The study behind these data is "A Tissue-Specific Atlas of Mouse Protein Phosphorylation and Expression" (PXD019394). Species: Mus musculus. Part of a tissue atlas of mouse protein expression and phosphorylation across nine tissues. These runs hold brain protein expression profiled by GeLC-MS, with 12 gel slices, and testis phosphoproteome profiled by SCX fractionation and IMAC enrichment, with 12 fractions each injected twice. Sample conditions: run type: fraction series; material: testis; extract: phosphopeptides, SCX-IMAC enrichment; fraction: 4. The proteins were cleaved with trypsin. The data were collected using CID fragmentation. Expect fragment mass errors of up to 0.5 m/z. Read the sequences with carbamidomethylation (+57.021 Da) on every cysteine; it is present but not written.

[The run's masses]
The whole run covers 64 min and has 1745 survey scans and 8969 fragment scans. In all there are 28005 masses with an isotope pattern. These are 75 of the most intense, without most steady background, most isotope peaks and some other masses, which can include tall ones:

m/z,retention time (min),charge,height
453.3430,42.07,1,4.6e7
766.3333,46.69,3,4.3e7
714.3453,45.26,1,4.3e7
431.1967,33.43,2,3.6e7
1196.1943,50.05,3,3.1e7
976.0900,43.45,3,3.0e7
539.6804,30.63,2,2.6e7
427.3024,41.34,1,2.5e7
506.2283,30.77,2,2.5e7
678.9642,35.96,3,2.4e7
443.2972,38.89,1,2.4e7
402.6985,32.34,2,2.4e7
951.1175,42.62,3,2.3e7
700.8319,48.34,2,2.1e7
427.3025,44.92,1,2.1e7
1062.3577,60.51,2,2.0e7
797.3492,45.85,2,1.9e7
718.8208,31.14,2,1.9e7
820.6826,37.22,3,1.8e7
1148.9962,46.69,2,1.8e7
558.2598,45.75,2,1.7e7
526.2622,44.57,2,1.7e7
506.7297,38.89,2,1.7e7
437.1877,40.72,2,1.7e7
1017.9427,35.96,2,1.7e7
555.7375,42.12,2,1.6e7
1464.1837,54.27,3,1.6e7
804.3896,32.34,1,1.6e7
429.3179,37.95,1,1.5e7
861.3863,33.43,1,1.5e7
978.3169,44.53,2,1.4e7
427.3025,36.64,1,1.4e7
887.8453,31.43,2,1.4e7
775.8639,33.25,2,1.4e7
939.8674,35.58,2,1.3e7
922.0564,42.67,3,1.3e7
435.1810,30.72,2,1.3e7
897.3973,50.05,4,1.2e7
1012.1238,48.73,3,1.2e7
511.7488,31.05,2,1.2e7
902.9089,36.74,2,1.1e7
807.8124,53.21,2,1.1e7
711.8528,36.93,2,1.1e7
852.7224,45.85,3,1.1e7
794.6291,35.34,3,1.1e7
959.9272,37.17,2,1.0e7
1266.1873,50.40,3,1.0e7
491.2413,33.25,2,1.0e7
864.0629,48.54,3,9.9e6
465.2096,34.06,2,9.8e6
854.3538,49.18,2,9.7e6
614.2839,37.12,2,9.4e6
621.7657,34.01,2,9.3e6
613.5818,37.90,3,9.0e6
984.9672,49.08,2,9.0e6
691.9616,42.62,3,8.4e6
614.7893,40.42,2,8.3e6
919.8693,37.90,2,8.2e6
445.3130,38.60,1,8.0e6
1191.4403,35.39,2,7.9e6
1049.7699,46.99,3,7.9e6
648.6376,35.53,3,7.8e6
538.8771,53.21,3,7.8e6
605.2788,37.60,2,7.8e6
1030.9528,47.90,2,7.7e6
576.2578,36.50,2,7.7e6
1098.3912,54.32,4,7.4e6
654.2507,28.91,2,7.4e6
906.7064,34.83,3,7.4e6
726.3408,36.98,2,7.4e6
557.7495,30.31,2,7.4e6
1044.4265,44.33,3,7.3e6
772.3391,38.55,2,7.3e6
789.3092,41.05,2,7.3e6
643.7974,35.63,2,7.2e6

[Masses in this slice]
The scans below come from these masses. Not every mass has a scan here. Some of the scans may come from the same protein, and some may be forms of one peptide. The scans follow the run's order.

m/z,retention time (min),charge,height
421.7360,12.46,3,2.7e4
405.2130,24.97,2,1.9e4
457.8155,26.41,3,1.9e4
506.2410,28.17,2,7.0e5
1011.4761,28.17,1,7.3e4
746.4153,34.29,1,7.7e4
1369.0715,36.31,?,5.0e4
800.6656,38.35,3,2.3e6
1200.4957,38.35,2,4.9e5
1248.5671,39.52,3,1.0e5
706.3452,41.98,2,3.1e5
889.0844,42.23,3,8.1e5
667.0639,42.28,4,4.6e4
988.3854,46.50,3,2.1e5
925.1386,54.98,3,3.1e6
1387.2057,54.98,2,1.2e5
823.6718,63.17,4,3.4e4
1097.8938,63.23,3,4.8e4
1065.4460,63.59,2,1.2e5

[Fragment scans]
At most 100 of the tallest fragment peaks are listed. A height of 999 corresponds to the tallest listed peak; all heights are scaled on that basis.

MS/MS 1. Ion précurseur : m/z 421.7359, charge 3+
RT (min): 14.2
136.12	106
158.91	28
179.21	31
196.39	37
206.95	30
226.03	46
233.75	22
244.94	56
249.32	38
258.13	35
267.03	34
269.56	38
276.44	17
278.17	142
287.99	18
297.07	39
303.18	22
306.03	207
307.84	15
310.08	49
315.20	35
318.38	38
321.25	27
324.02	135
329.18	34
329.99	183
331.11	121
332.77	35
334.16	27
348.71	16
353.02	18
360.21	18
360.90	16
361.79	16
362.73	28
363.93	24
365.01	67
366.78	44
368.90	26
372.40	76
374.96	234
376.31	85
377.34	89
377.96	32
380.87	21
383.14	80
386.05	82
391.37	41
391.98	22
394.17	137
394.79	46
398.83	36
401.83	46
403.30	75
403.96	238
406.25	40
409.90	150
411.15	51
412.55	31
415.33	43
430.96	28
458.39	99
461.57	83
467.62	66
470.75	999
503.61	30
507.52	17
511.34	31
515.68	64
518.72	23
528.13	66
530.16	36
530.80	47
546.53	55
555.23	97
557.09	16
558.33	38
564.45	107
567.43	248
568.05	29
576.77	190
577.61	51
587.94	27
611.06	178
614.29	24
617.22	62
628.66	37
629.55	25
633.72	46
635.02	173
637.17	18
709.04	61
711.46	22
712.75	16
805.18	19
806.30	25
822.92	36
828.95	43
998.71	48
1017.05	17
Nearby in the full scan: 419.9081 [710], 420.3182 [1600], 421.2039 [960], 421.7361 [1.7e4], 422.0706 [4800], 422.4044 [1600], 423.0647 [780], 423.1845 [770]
Peptide call: unidentified

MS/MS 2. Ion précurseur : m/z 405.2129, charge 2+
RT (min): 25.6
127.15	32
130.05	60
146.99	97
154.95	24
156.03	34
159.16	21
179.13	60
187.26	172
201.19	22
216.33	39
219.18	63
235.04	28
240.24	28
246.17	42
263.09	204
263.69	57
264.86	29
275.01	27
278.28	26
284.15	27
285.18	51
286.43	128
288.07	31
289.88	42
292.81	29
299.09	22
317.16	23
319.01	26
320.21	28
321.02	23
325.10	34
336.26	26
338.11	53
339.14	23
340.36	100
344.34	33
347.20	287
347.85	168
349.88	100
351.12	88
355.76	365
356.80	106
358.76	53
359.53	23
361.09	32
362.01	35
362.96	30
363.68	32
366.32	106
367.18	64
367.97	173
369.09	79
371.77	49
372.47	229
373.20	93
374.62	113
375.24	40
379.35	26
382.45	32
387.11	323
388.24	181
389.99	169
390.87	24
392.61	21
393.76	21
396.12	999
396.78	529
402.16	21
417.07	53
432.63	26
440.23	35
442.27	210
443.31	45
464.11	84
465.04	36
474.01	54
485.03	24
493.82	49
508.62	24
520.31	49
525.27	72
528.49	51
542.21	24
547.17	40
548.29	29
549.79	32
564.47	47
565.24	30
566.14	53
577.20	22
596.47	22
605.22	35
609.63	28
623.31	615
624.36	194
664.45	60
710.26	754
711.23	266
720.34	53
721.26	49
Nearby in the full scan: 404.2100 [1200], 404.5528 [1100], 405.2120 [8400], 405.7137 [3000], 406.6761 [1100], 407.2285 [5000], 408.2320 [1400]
Peptide call: VST[Phospho]PVVK
Certainty: secure, 98%
Source protein: WW domain-containing adapter protein with coiled-coil (Wac, Q924H7)
Identified fragments: precursor-H2O 2+ = 396.12, y6 = 710.26, y5 = 623.31, y6 iso1 = 711.23, y4 = 442.27, y5-H3PO4 2+ = 263.09, y5 iso1 = 624.36, b3 = 367.97, b2 = 187.26, b3-H2O = 349.88, y1 = 146.99, y5-H3PO4 = 525.27, y4 iso1 = 443.31, y2 = 246.17, a2 = 159.16

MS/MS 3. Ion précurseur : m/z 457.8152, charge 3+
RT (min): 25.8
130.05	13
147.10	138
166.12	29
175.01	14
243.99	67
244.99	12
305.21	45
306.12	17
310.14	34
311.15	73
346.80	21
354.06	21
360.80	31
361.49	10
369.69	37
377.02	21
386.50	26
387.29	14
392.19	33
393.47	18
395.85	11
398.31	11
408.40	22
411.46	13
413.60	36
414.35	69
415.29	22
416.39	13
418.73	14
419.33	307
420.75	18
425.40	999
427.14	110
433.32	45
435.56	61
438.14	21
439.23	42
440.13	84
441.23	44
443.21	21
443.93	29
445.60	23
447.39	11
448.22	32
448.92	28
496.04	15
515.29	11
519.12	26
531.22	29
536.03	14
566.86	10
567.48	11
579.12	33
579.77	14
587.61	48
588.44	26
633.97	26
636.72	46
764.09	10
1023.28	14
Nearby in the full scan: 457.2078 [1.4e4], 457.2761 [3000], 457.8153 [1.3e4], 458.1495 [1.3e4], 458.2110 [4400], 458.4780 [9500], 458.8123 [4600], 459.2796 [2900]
Peptide call: no confident match

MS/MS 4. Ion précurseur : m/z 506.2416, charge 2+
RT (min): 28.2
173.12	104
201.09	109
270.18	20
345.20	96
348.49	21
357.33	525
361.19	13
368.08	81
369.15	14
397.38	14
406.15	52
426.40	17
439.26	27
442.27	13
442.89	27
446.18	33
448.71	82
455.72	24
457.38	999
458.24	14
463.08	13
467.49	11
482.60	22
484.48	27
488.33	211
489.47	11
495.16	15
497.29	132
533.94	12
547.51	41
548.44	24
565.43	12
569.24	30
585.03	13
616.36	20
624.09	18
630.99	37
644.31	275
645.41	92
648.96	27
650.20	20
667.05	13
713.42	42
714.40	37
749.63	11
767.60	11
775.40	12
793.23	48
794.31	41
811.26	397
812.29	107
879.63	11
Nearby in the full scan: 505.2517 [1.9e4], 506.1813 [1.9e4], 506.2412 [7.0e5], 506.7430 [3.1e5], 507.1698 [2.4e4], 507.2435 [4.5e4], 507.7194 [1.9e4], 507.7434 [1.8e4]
Peptide call: SLS[Phospho]PTTPTK
Certainty: secure, 99%
Source protein: Structure-specific endonuclease subunit SLX4 (Slx4, Q6P1D7)
Identified fragments: precursor-H3PO4 2+ = 457.38, y7-H3PO4 2+ = 357.33, y7 = 811.26, y6 = 644.31, precursor-H2O 2+ = 497.29, b2 = 201.09, y7 iso1 = 812.29, a2 = 173.12, y3 = 345.20, y6 iso1 = 645.41, b3 = 368.08, y7 2+ = 406.15, y7-H2O = 793.23, y7-H3PO4 = 713.42, y4 = 446.18, b6-H3PO4 = 569.24, b3-H3PO4 = 270.18, b3 iso1 = 369.15

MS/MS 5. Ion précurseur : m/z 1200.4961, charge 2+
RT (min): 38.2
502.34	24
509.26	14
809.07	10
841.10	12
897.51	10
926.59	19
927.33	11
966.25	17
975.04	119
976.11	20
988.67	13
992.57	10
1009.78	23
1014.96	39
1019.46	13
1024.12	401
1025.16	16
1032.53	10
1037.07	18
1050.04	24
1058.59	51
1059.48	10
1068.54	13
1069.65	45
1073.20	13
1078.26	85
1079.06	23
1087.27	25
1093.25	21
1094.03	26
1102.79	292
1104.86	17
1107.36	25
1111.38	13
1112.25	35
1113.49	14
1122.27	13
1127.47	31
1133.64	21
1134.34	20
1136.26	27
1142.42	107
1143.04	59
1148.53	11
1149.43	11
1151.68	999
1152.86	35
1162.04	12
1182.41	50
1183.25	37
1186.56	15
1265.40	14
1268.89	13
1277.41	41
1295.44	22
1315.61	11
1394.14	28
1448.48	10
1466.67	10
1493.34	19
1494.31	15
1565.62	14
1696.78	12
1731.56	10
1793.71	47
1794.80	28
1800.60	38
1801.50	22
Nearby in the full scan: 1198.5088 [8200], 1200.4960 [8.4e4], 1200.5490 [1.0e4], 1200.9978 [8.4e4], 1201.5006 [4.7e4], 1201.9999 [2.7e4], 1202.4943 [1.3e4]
Peptide call: SVS[Phospho]PGVTQAVVEEHCAS[Phospho]PEEK
Certainty: secure, 98%
Source protein: Microtubule-associated protein 1B (Map1b, P14873)
Identified fragments: precursor-H3PO4 2+ = 1151.68, y18 2+ = 1024.12, y18-H3PO4 2+ = 975.04, b20-H3PO4 2+ = 1078.26, y19-H3PO4 2+ = 1058.59, y15 = 1793.71, y10-H2O = 1277.41, y18-H2O 2+ = 1014.96, b17-H3PO4 = 1800.60, b20 2+ = 1127.47, y19 2+ = 1107.36, y4 = 502.34, y10 = 1295.44, b17-H3PO4 iso1 = 1801.50, b6-H3PO4 = 509.26, y13-H3PO4 = 1466.67

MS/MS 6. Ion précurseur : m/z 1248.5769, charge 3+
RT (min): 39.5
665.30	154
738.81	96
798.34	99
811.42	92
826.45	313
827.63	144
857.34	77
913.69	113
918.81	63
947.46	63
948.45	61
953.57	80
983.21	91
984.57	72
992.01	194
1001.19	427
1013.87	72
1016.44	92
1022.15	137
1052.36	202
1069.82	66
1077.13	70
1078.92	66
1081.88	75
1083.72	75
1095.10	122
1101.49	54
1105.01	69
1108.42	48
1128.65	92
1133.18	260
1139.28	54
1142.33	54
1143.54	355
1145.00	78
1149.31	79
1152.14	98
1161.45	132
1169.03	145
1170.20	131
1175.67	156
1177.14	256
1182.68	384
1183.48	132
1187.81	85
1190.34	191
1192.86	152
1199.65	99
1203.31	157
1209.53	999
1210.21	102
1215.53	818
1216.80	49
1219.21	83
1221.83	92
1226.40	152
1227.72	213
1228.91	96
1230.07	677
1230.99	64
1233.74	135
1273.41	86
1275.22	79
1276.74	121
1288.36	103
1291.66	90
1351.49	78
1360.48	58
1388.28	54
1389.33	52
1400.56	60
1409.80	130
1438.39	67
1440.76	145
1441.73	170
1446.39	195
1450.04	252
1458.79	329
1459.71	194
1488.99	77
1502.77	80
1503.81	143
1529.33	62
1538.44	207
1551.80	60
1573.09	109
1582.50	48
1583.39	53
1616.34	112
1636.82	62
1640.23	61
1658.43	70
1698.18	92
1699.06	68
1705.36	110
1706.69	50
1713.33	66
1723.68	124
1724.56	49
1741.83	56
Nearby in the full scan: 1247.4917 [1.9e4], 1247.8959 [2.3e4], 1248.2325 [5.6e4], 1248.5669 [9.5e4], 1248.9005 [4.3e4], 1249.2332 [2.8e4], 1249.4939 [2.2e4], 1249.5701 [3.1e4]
Peptide call: MSQPGS[Phospho]PS[Phospho]PKTPTPSTPGDTQPNTPAPVPPAEDGIK at M+2
Certainty: outside chance, 30%
Other contenders: MSQPGS[Phospho]PSPKT[Phospho]PTPSTPGDTQPNTPAPVPPAEDGIK at M+2 (outside chance, 15%); MSQPGSPS[Phospho]PKT[Phospho]PTPSTPGDTQPNTPAPVPPAEDGIK at M+2 (outside chance, 15%); MS[Phospho]QPGSPS[Phospho]PKTPTPSTPGDTQPNTPAPVPPAEDGIK at M+2 (outside chance, 5%)
Source protein: Chromodomain-helicase-DNA-binding protein 4 (Chd4, Q6PDQ2), if the peptide is right
Identified fragments for the first candidate: precursor-H3PO4 3+ = 1215.53, y20 2+ = 1001.19, y23 2+ = 1143.54, b28 2+ = 1458.79, y8 = 826.45, b23-H3PO4 2+ = 1177.14, b24-H3PO4 2+ = 1227.72, b23 2+ = 1226.40, b22 2+ = 1169.03, y8 iso1 = 827.63, b16-H2O = 1723.68, y22 2+ = 1095.10, b24 2+ = 1276.74, y33 2+ = 1698.18, y13 = 1291.66, y15 = 1502.77, b16-H2O iso1 = 1724.56

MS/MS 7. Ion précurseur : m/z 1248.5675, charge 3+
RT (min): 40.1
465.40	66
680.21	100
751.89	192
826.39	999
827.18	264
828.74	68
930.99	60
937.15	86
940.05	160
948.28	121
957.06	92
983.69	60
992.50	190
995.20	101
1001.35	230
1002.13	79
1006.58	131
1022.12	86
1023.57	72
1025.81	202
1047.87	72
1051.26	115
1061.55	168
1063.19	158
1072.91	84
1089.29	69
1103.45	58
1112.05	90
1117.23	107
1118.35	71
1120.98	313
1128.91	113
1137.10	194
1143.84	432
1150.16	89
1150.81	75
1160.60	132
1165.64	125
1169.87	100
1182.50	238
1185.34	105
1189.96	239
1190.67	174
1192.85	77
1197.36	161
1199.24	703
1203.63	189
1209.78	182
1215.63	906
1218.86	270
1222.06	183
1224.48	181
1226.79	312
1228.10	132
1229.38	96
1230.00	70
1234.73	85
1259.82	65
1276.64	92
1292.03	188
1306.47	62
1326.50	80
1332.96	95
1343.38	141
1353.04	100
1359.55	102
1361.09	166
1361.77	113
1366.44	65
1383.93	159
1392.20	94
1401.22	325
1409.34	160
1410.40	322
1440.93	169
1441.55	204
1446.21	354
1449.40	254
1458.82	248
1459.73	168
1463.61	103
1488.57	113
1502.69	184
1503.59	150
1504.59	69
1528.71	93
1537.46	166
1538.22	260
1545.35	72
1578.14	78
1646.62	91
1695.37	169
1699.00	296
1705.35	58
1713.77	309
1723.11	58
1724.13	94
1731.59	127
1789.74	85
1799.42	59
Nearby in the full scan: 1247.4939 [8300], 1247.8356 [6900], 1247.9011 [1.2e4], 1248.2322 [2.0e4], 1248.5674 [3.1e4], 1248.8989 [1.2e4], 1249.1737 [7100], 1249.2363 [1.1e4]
Peptide call: MSQPGSPS[Phospho]PKT[Phospho]PTPSTPGDTQ[Deamidated]PNTPAPVPPAEDGIK at M+1
Certainty: uncertain, 45%
Other contenders: MSQPGS[Phospho]PS[Phospho]PKTPTPSTPGDTQPNTPAPVPPAEDGIK at M+2 (outside chance, 10%); MSQ[Deamidated]PGSPS[Phospho]PKT[Phospho]PTPSTPGDTQPNTPAPVPPAEDGIK at M+1 (outside chance, 5%)
Source protein: Chromodomain-helicase-DNA-binding protein 4 (Chd4, Q6PDQ2), if the peptide is right
Identified fragments for the first candidate: y8 = 826.39, precursor-H3PO4 3+ = 1215.63, y23 2+ = 1143.84, y28 2+ = 1446.21, b28-H3PO4 2+ = 1410.40, b21 2+ = 1120.98, b23 2+ = 1226.79, b33 2+ = 1713.77, y33 2+ = 1699.00, b29-H3PO4 2+ = 1458.82, y20 2+ = 1001.35, y15 2+ = 751.89, y15 = 1502.69, y12 = 1190.67, b26 2+ or b27-H3PO4 2+ = 1361.09, y15 iso1 = 1503.59, b24-H3PO4 2+ = 1228.10, b22-H2O 2+ or b11-H3PO4 = 1160.60, b18 2+ = 948.28, b19-H3PO4 2+ = 957.06, b25-H3PO4 2+ = 1276.64, b21-H2O 2+ = 1112.05, y30 2+ = 1578.14

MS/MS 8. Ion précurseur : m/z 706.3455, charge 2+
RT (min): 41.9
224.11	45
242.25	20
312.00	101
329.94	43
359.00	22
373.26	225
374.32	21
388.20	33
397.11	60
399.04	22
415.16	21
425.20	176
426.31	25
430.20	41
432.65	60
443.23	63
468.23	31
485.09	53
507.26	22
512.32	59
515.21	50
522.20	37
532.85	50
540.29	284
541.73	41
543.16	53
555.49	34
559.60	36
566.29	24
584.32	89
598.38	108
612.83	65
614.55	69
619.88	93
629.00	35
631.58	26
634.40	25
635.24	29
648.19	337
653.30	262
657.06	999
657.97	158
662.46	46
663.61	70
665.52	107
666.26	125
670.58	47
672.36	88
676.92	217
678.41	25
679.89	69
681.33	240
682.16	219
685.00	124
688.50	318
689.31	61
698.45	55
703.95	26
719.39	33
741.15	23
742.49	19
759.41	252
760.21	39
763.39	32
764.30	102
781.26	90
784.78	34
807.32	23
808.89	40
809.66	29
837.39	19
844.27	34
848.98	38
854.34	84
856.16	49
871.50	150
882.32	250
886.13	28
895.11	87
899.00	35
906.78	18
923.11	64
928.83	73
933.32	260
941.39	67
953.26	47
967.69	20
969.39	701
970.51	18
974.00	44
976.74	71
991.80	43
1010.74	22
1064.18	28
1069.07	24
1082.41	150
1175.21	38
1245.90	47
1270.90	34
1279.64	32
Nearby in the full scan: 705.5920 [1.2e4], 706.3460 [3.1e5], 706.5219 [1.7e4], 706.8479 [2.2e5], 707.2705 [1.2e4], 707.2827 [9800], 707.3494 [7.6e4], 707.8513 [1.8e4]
Peptide call: ESIISTQLS[Phospho]PTR
Certainty: secure, 99%
Source protein: Fibrous sheath-interacting protein 2 (Fsip2, A2ARZ3)
Identified fragments: precursor-H3PO4 2+ = 657.06, y8 = 969.39, y4 = 540.29, y5 = 653.30, b7 = 759.41, y7 = 882.32, y3 = 373.26, b4-H2O = 425.20, y9 = 1082.41, y8-H3PO4 = 871.50, y10 2+ = 598.38, y6-NH3 = 764.30, b3-H2O = 312.00, y6 = 781.26, b8-H2O = 854.34, b9-H3PO4 = 941.39, b4 = 443.23, b5-H2O = 512.32, b7 iso1 = 760.21, y4-H2O = 522.20, y5-H3PO4 = 555.49, y6-H2O = 763.39, y5-H2O = 635.24, b4-H2O iso1 = 426.31, y3 iso1 = 374.32, a4 = 415.16, y8 iso1 = 970.51

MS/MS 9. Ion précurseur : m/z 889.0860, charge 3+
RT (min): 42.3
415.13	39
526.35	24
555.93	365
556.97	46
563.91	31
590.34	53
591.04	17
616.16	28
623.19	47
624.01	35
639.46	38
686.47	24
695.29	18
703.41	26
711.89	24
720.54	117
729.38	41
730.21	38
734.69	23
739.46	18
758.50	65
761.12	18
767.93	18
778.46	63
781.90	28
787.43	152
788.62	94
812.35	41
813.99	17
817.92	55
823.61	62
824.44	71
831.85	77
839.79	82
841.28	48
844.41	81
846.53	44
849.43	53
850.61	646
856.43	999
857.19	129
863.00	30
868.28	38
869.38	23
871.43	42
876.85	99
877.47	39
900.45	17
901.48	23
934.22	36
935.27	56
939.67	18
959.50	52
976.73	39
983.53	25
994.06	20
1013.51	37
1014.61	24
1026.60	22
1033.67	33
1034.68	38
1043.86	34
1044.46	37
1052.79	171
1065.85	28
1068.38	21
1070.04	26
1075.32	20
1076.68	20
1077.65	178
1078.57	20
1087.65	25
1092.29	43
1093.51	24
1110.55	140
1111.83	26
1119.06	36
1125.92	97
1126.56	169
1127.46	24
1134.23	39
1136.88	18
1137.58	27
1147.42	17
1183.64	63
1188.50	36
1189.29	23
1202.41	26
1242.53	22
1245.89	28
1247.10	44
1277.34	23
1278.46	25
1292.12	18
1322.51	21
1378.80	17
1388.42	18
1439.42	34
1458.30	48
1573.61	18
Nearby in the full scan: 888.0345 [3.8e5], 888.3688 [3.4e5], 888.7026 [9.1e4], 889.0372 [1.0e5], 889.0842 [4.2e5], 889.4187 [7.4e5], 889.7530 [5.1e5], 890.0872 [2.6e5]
Peptide call: ATQNPSTS[Phospho]PQPAKS[Phospho]PPSVNSVAALR
Certainty: probable, 85%
Other contenders: ATQNPS[Phospho]TSPQPAKS[Phospho]PPSVNSVAALR (outside chance, 10%)
Source protein: Centriole and centriolar satellite protein OFD1 (Ofd1, Q80Z25)
Identified fragments for the first candidate: precursor-H3PO4 3+ = 856.43, y11 2+ = 555.93, y20 2+ = 1077.65, y15 2+ = 787.43, y11 = 1110.55, y21 2+ = 1125.92, y12-H3PO4 2+ = 590.34, y23 2+ = 1247.10, b10 = 1092.29, b14-H3PO4 2+ = 729.38, b19-H3PO4 2+ = 976.73, y22-H3PO4 2+ = 1134.23, b4 = 415.13, y12 2+ = 639.46, y10 = 1013.51, y13 2+ = 703.41, y18 2+ = 983.53, y10 iso1 = 1014.61, y14-H3PO4 = 1378.80

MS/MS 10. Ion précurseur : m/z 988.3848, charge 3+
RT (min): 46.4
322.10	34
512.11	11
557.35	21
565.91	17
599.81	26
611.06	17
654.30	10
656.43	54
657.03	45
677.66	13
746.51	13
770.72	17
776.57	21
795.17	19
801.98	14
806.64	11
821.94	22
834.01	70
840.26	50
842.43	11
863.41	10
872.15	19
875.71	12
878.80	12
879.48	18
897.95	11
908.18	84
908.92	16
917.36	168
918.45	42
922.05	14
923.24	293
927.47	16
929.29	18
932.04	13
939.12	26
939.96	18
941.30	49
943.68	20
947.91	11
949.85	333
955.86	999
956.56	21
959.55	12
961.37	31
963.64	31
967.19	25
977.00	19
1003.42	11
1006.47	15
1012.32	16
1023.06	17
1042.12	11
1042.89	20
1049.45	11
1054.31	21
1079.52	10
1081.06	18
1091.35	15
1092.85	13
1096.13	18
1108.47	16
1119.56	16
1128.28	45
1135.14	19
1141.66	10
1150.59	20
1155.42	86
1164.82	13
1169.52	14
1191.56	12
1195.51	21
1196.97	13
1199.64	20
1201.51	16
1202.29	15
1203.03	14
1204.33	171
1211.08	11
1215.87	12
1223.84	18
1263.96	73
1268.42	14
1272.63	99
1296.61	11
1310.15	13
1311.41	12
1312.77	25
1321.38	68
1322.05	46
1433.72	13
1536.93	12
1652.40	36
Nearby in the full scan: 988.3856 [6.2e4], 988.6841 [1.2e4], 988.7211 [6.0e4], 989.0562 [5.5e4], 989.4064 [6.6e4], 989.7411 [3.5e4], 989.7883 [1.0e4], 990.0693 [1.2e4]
Peptide call: [Gln->pyro-Glu]-QAS[Phospho]DEDFRTS[Phospho]QEDLRYPTDEDFR
Certainty: favoured, 75%
Other contenders: [Gln->pyro-Glu]-QAS[Phospho]DEDFRT[Phospho]SQEDLRYPTDEDFR (outside chance, 20%)
Source protein: RNA-binding protein 12B-A (Rbm12b1, Q80YR9)
Identified fragments for the first candidate: precursor-H3PO4 3+ = 955.86, y14-NH3 2+ or y14-H2O 2+ = 917.36, b21-H3PO4 2+ = 1272.63, b20 2+ = 1263.96, b21 2+ = 1321.38, y17 2+ = 1128.28, b13 = 1652.40, b15 2+ = 961.37, y9 2+ = 599.81, y16 2+ = 1054.31, b9 2+ = 557.35

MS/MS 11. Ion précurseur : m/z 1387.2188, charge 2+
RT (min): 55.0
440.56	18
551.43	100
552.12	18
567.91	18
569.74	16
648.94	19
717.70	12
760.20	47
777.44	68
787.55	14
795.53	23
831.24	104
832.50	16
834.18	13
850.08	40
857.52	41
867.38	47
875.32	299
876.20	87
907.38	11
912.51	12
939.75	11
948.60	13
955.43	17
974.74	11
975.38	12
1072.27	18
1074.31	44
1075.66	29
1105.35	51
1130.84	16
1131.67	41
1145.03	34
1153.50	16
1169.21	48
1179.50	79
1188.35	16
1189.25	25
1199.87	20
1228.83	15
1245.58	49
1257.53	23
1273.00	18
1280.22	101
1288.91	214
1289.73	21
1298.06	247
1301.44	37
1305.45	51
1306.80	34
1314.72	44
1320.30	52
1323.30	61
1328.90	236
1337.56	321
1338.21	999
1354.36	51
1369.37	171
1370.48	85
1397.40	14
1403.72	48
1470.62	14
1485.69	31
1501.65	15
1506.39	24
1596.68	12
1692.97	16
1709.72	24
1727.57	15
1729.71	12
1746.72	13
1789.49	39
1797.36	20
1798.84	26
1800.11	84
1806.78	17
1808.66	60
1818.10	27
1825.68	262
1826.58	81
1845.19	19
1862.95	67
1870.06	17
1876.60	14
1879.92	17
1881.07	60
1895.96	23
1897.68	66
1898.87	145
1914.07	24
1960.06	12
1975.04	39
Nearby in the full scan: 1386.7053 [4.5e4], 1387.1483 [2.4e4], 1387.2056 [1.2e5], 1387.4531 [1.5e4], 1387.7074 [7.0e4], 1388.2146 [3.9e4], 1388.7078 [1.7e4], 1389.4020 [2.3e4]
Peptide call: GILISPAKS[Phospho]PPIDLTQSVPEPLS[Phospho]PR at M+1
Certainty: outside chance, 35%
Other contenders: GILIS[Phospho]PAKSPPIDLTQSVPEPLS[Phospho]PR at M+1 (outside chance, 30%); GILISPAKSPPIDLT[Phospho]QSVPEPLS[Phospho]PR at M+1 (outside chance, 20%); GILISPAKSPPIDLTQS[Phospho]VPEPLS[Phospho]PR at M+1 (outside chance, 5%)
Source protein: Structure-specific endonuclease subunit SLX4 (Slx4, Q6P1D7)
Identified fragments for the first candidate: precursor-H3PO4 2+ = 1338.21, y7 = 875.32, y16 = 1825.68, b13 = 1369.37, b13 iso1 = 1370.48, y16 iso1 = 1826.58, y7-H3PO4 = 777.44, b18 = 1897.68, y16-NH3 = 1808.66, y12-H3PO4 = 1305.45, y23 2+ = 1301.44, y20 2+ = 1145.03, b15-H3PO4 = 1485.69, b17 = 1798.84, y10 = 1189.25

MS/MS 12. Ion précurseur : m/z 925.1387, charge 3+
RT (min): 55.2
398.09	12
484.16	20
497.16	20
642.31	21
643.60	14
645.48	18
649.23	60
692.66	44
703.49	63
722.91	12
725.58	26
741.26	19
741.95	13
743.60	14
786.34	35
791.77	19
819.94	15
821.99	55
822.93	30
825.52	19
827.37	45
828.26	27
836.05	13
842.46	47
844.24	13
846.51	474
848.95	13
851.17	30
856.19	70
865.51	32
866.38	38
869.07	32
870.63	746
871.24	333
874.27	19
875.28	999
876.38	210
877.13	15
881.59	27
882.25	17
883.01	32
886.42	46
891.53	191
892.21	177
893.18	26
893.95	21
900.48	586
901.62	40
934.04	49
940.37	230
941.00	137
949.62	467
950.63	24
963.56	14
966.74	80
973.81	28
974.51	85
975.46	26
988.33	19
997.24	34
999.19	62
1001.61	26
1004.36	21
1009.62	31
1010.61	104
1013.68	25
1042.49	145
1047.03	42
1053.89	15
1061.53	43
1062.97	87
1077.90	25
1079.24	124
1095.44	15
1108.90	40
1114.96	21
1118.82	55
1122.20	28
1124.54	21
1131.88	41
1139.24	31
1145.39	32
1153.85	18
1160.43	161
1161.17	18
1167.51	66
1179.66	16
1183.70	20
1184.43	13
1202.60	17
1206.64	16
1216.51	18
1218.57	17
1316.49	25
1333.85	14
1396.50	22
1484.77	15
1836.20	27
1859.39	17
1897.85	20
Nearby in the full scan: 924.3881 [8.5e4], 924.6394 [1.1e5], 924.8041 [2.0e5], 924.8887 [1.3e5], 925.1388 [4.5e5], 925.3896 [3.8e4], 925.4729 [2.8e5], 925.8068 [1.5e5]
Peptide call: GILIS[Phospho]PAKSPPIDLTQSVPEPLS[Phospho]PR at M+1
Certainty: uncertain, 60%
Other contenders: GILISPAKS[Phospho]PPIDLTQSVPEPLS[Phospho]PR at M+1 (outside chance, 30%)
Source protein: Structure-specific endonuclease subunit SLX4 (Slx4, Q6P1D7)
Identified fragments for the first candidate: y7 = 875.28, b18 2+ = 949.62, b18-H2O 2+ = 940.37, precursor-H3PO4 3+ = 892.21, b20 2+ = 1062.97, y8 = 974.51, b22 2+ = 1167.51, y5 = 649.23, b22-H3PO4 2+ = 1118.82, b8-H2O = 842.46, y9 = 1061.53, b17-H3PO4 2+ = 851.17, y8 iso1 = 975.46, b20-H3PO4 2+ = 1013.68, b11-NH3 = 1124.54

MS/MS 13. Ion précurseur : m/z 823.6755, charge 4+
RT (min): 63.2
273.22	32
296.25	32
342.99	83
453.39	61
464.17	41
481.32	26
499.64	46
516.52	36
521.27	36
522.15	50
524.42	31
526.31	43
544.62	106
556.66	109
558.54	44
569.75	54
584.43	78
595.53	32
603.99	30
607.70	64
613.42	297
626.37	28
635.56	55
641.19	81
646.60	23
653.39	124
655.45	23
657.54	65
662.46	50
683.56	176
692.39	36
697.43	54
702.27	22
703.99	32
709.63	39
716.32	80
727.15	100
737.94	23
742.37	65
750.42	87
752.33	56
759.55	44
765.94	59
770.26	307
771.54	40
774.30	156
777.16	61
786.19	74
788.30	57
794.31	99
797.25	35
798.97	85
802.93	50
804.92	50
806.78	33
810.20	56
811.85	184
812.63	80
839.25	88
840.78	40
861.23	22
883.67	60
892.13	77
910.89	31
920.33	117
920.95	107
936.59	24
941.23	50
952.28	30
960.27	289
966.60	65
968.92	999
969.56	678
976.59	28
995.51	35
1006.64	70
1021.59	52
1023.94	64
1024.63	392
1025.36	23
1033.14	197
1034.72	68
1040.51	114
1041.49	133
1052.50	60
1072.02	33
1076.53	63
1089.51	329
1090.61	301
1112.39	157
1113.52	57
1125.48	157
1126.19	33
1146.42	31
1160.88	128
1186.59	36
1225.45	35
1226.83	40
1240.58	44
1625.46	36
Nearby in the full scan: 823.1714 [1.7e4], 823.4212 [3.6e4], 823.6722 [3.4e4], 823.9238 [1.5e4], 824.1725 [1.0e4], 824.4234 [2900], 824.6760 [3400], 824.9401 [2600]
Peptide call: TEEAILISLAALQPGLT[Phospho]QVGSRPAS[Phospho]PLSGPR at M+2
Certainty: uncertain, 45%
Other contenders: TEEAILISLAALQPGLTQVGS[Phospho]RPAS[Phospho]PLSGPR at M+2 (outside chance, 30%); TEEAILISLAALQPGLT[Phospho]QVGSRPASPLS[Phospho]GPR at M+2 (outside chance, 5%); TEEAILISLAALQPGLTQVGSRPAS[Phospho]PLS[Phospho]GPR at M+2 (outside chance, 5%)
Source protein: 28S rRNA (uridine-N(3))-methyltransferase (Spout1, Q3UHX9)
Identified fragments for the first candidate: y18 2+ = 968.92, y20 2+ = 1089.51, b7 = 770.26, b12 2+ = 613.42, y18-H2O 2+ or y18-NH3 2+ = 960.27, y19 2+ = 1033.14, y23 3+ = 811.85, b11 = 1112.39, y21 2+ = 1125.48, y22 3+ = 774.30, b10 = 1041.49, y22 2+ = 1160.88, y17 2+ = 920.33, y20-H3PO4 2+ = 1040.51, b11 2+ = 556.66, b8-H2O = 839.25, y21 3+ = 750.42, precursor-H3PO4 4+ = 798.97, b11 iso1 = 1113.52, b7-H2O = 752.33, y6 = 626.37

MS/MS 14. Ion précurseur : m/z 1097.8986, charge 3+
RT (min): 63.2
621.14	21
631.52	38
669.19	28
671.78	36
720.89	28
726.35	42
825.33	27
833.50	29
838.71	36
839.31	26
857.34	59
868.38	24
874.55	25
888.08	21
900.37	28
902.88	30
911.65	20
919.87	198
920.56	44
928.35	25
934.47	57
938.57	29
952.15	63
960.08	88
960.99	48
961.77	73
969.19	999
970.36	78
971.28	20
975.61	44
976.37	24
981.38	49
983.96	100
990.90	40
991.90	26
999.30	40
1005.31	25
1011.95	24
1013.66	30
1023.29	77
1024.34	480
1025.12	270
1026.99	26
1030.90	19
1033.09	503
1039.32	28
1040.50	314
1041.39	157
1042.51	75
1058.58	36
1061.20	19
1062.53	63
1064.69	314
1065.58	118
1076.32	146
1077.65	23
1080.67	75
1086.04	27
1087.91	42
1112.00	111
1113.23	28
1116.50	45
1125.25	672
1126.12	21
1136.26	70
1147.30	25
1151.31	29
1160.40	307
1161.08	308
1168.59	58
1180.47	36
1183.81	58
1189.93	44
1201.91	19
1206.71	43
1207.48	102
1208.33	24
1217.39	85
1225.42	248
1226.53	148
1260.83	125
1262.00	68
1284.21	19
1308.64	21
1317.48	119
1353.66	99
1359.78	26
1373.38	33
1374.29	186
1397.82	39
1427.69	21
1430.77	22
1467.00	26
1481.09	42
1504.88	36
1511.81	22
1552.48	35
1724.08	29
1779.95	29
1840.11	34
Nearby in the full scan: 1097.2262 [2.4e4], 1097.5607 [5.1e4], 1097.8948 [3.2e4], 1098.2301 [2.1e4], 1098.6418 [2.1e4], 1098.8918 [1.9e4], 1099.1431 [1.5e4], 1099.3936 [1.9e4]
Peptide call: TEEAILISLAALQPGLTQVGSRPAS[Phospho]PLS[Phospho]GPR at M+2
Certainty: favoured, 80%
Other contenders: TEEAILISLAALQPGLTQVGS[Phospho]RPAS[Phospho]PLSGPR at M+2 (outside chance, 10%)
Source protein: 28S rRNA (uridine-N(3))-methyltransferase (Spout1, Q3UHX9)
Identified fragments for the first candidate: y18 2+ = 969.19, b22 2+ or y21 2+ = 1125.25, y19 2+ = 1033.09, y20-H3PO4 2+ = 1040.50, precursor-H3PO4 3+ = 1064.69, y22 2+ = 1160.40, b12 = 1225.42, y18-H3PO4 2+ = 919.87, b12 iso1 = 1226.53, y21-H3PO4 2+ = 1076.32, y24 2+ = 1260.83, y25 2+ = 1317.48, y22-H3PO4 2+ = 1112.00, b12-H2O = 1207.48, y19-H3PO4 2+ = 983.96, b13 = 1353.66, y18-H2O 2+ = 960.08, y23 2+ = 1217.39, b8 = 857.34, b8-H2O = 839.31, b12-H2O iso1 = 1208.33

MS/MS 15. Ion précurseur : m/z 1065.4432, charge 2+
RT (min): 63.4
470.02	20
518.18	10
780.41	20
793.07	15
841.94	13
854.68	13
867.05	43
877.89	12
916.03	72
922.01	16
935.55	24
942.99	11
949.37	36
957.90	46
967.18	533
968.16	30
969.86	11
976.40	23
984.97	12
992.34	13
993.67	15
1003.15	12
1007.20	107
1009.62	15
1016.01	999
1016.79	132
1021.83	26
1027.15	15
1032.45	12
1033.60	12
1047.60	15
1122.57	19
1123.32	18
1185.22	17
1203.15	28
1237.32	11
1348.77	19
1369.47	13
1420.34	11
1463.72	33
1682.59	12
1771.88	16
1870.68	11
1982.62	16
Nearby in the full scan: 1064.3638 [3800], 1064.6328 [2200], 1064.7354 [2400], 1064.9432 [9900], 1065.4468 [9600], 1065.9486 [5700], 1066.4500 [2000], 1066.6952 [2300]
Peptide call: SLMS[Phospho]S[Phospho]PEDLTKDFEELK at M+1
Certainty: favoured, 70%
Other contenders: S[Phospho]LMSS[Phospho]PEDLTKDFEELK at M+1 (outside chance, 15%); S[Phospho]LMS[Phospho]SPEDLTKDFEELK at M+1 (outside chance, 5%)
Source protein: Microtubule-associated protein 1B (Map1b, P14873)
Identified fragments for the first candidate: precursor-H3PO4 2+ = 1016.01, b8 = 1007.20, y15-H3PO4 2+ = 916.03, y12 = 1463.72, b10-H2O = 1203.15, y16 2+ = 1021.83, b15 2+ = 935.55, b10-H3PO4 = 1123.32

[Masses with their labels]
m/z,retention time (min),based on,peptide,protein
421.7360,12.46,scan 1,unassigned,-
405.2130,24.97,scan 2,VST[Phospho]PVVK,Wac
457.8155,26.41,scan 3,unassigned,-
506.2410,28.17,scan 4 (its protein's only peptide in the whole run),SLS[Phospho]PTTPTK,Slx4 (rests on one peptide)
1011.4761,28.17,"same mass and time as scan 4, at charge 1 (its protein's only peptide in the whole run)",SLS[Phospho]PTTPTK,Slx4 (rests on one peptide)
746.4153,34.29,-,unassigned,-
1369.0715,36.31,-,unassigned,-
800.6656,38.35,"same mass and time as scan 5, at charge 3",SVS[Phospho]PGVTQAVVEEHCAS[Phospho]PEEK,Map1b
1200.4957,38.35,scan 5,SVS[Phospho]PGVTQAVVEEHCAS[Phospho]PEEK,Map1b
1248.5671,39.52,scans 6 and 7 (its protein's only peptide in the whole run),MSQPGSPS[Phospho]PKT[Phospho]PTPSTPGDTQ[Deamidated]PNTPAPVPPAEDGIK at M+1 (only a guess),"Chd4, if the peptide is right (rests on one peptide)"
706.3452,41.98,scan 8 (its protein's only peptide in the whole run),ESIISTQLS[Phospho]PTR,Fsip2 (rests on one peptide)
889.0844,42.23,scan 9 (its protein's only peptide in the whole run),ATQNPSTS[Phospho]PQPAKS[Phospho]PPSVNSVAALR (site uncertain),Ofd1 (rests on one peptide)
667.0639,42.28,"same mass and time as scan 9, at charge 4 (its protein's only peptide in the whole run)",ATQNPSTS[Phospho]PQPAKS[Phospho]PPSVNSVAALR (site uncertain),Ofd1 (rests on one peptide)
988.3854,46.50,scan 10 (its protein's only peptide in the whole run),[Gln->pyro-Glu]-QAS[Phospho]DEDFRTS[Phospho]QEDLRYPTDEDFR (site uncertain),Rbm12b1 (rests on one peptide)
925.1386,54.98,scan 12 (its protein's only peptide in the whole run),GILIS[Phospho]PAKSPPIDLTQSVPEPLS[Phospho]PR at M+1 (site uncertain),Slx4 (rests on one peptide)
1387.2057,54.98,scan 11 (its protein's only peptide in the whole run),GILISPAKS[Phospho]PPIDLTQSVPEPLS[Phospho]PR at M+1 (site uncertain),Slx4 (rests on one peptide)
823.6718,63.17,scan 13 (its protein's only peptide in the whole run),TEEAILISLAALQPGLT[Phospho]QVGSRPAS[Phospho]PLSGPR at M+2 (site uncertain),Spout1 (rests on one peptide)
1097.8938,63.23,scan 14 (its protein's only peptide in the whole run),TEEAILISLAALQPGLTQVGSRPAS[Phospho]PLS[Phospho]GPR at M+2 (site uncertain),Spout1 (rests on one peptide)
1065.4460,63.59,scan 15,SLMS[Phospho]S[Phospho]PEDLTKDFEELK at M+1 (site uncertain),Map1b

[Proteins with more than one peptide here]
- Scans 4, 11 and 12: 2 peptides of Structure-specific endonuclease subunit SLX4 (Slx4, Q6P1D7). These scans cover residues 878-886 and 918-942 of its 1565 residues.
- Scans 5 and 15: 2 peptides of Microtubule-associated protein 1B (Map1b, P14873). These scans cover residues 825-841 and 1291-1311 of its 2464 residues.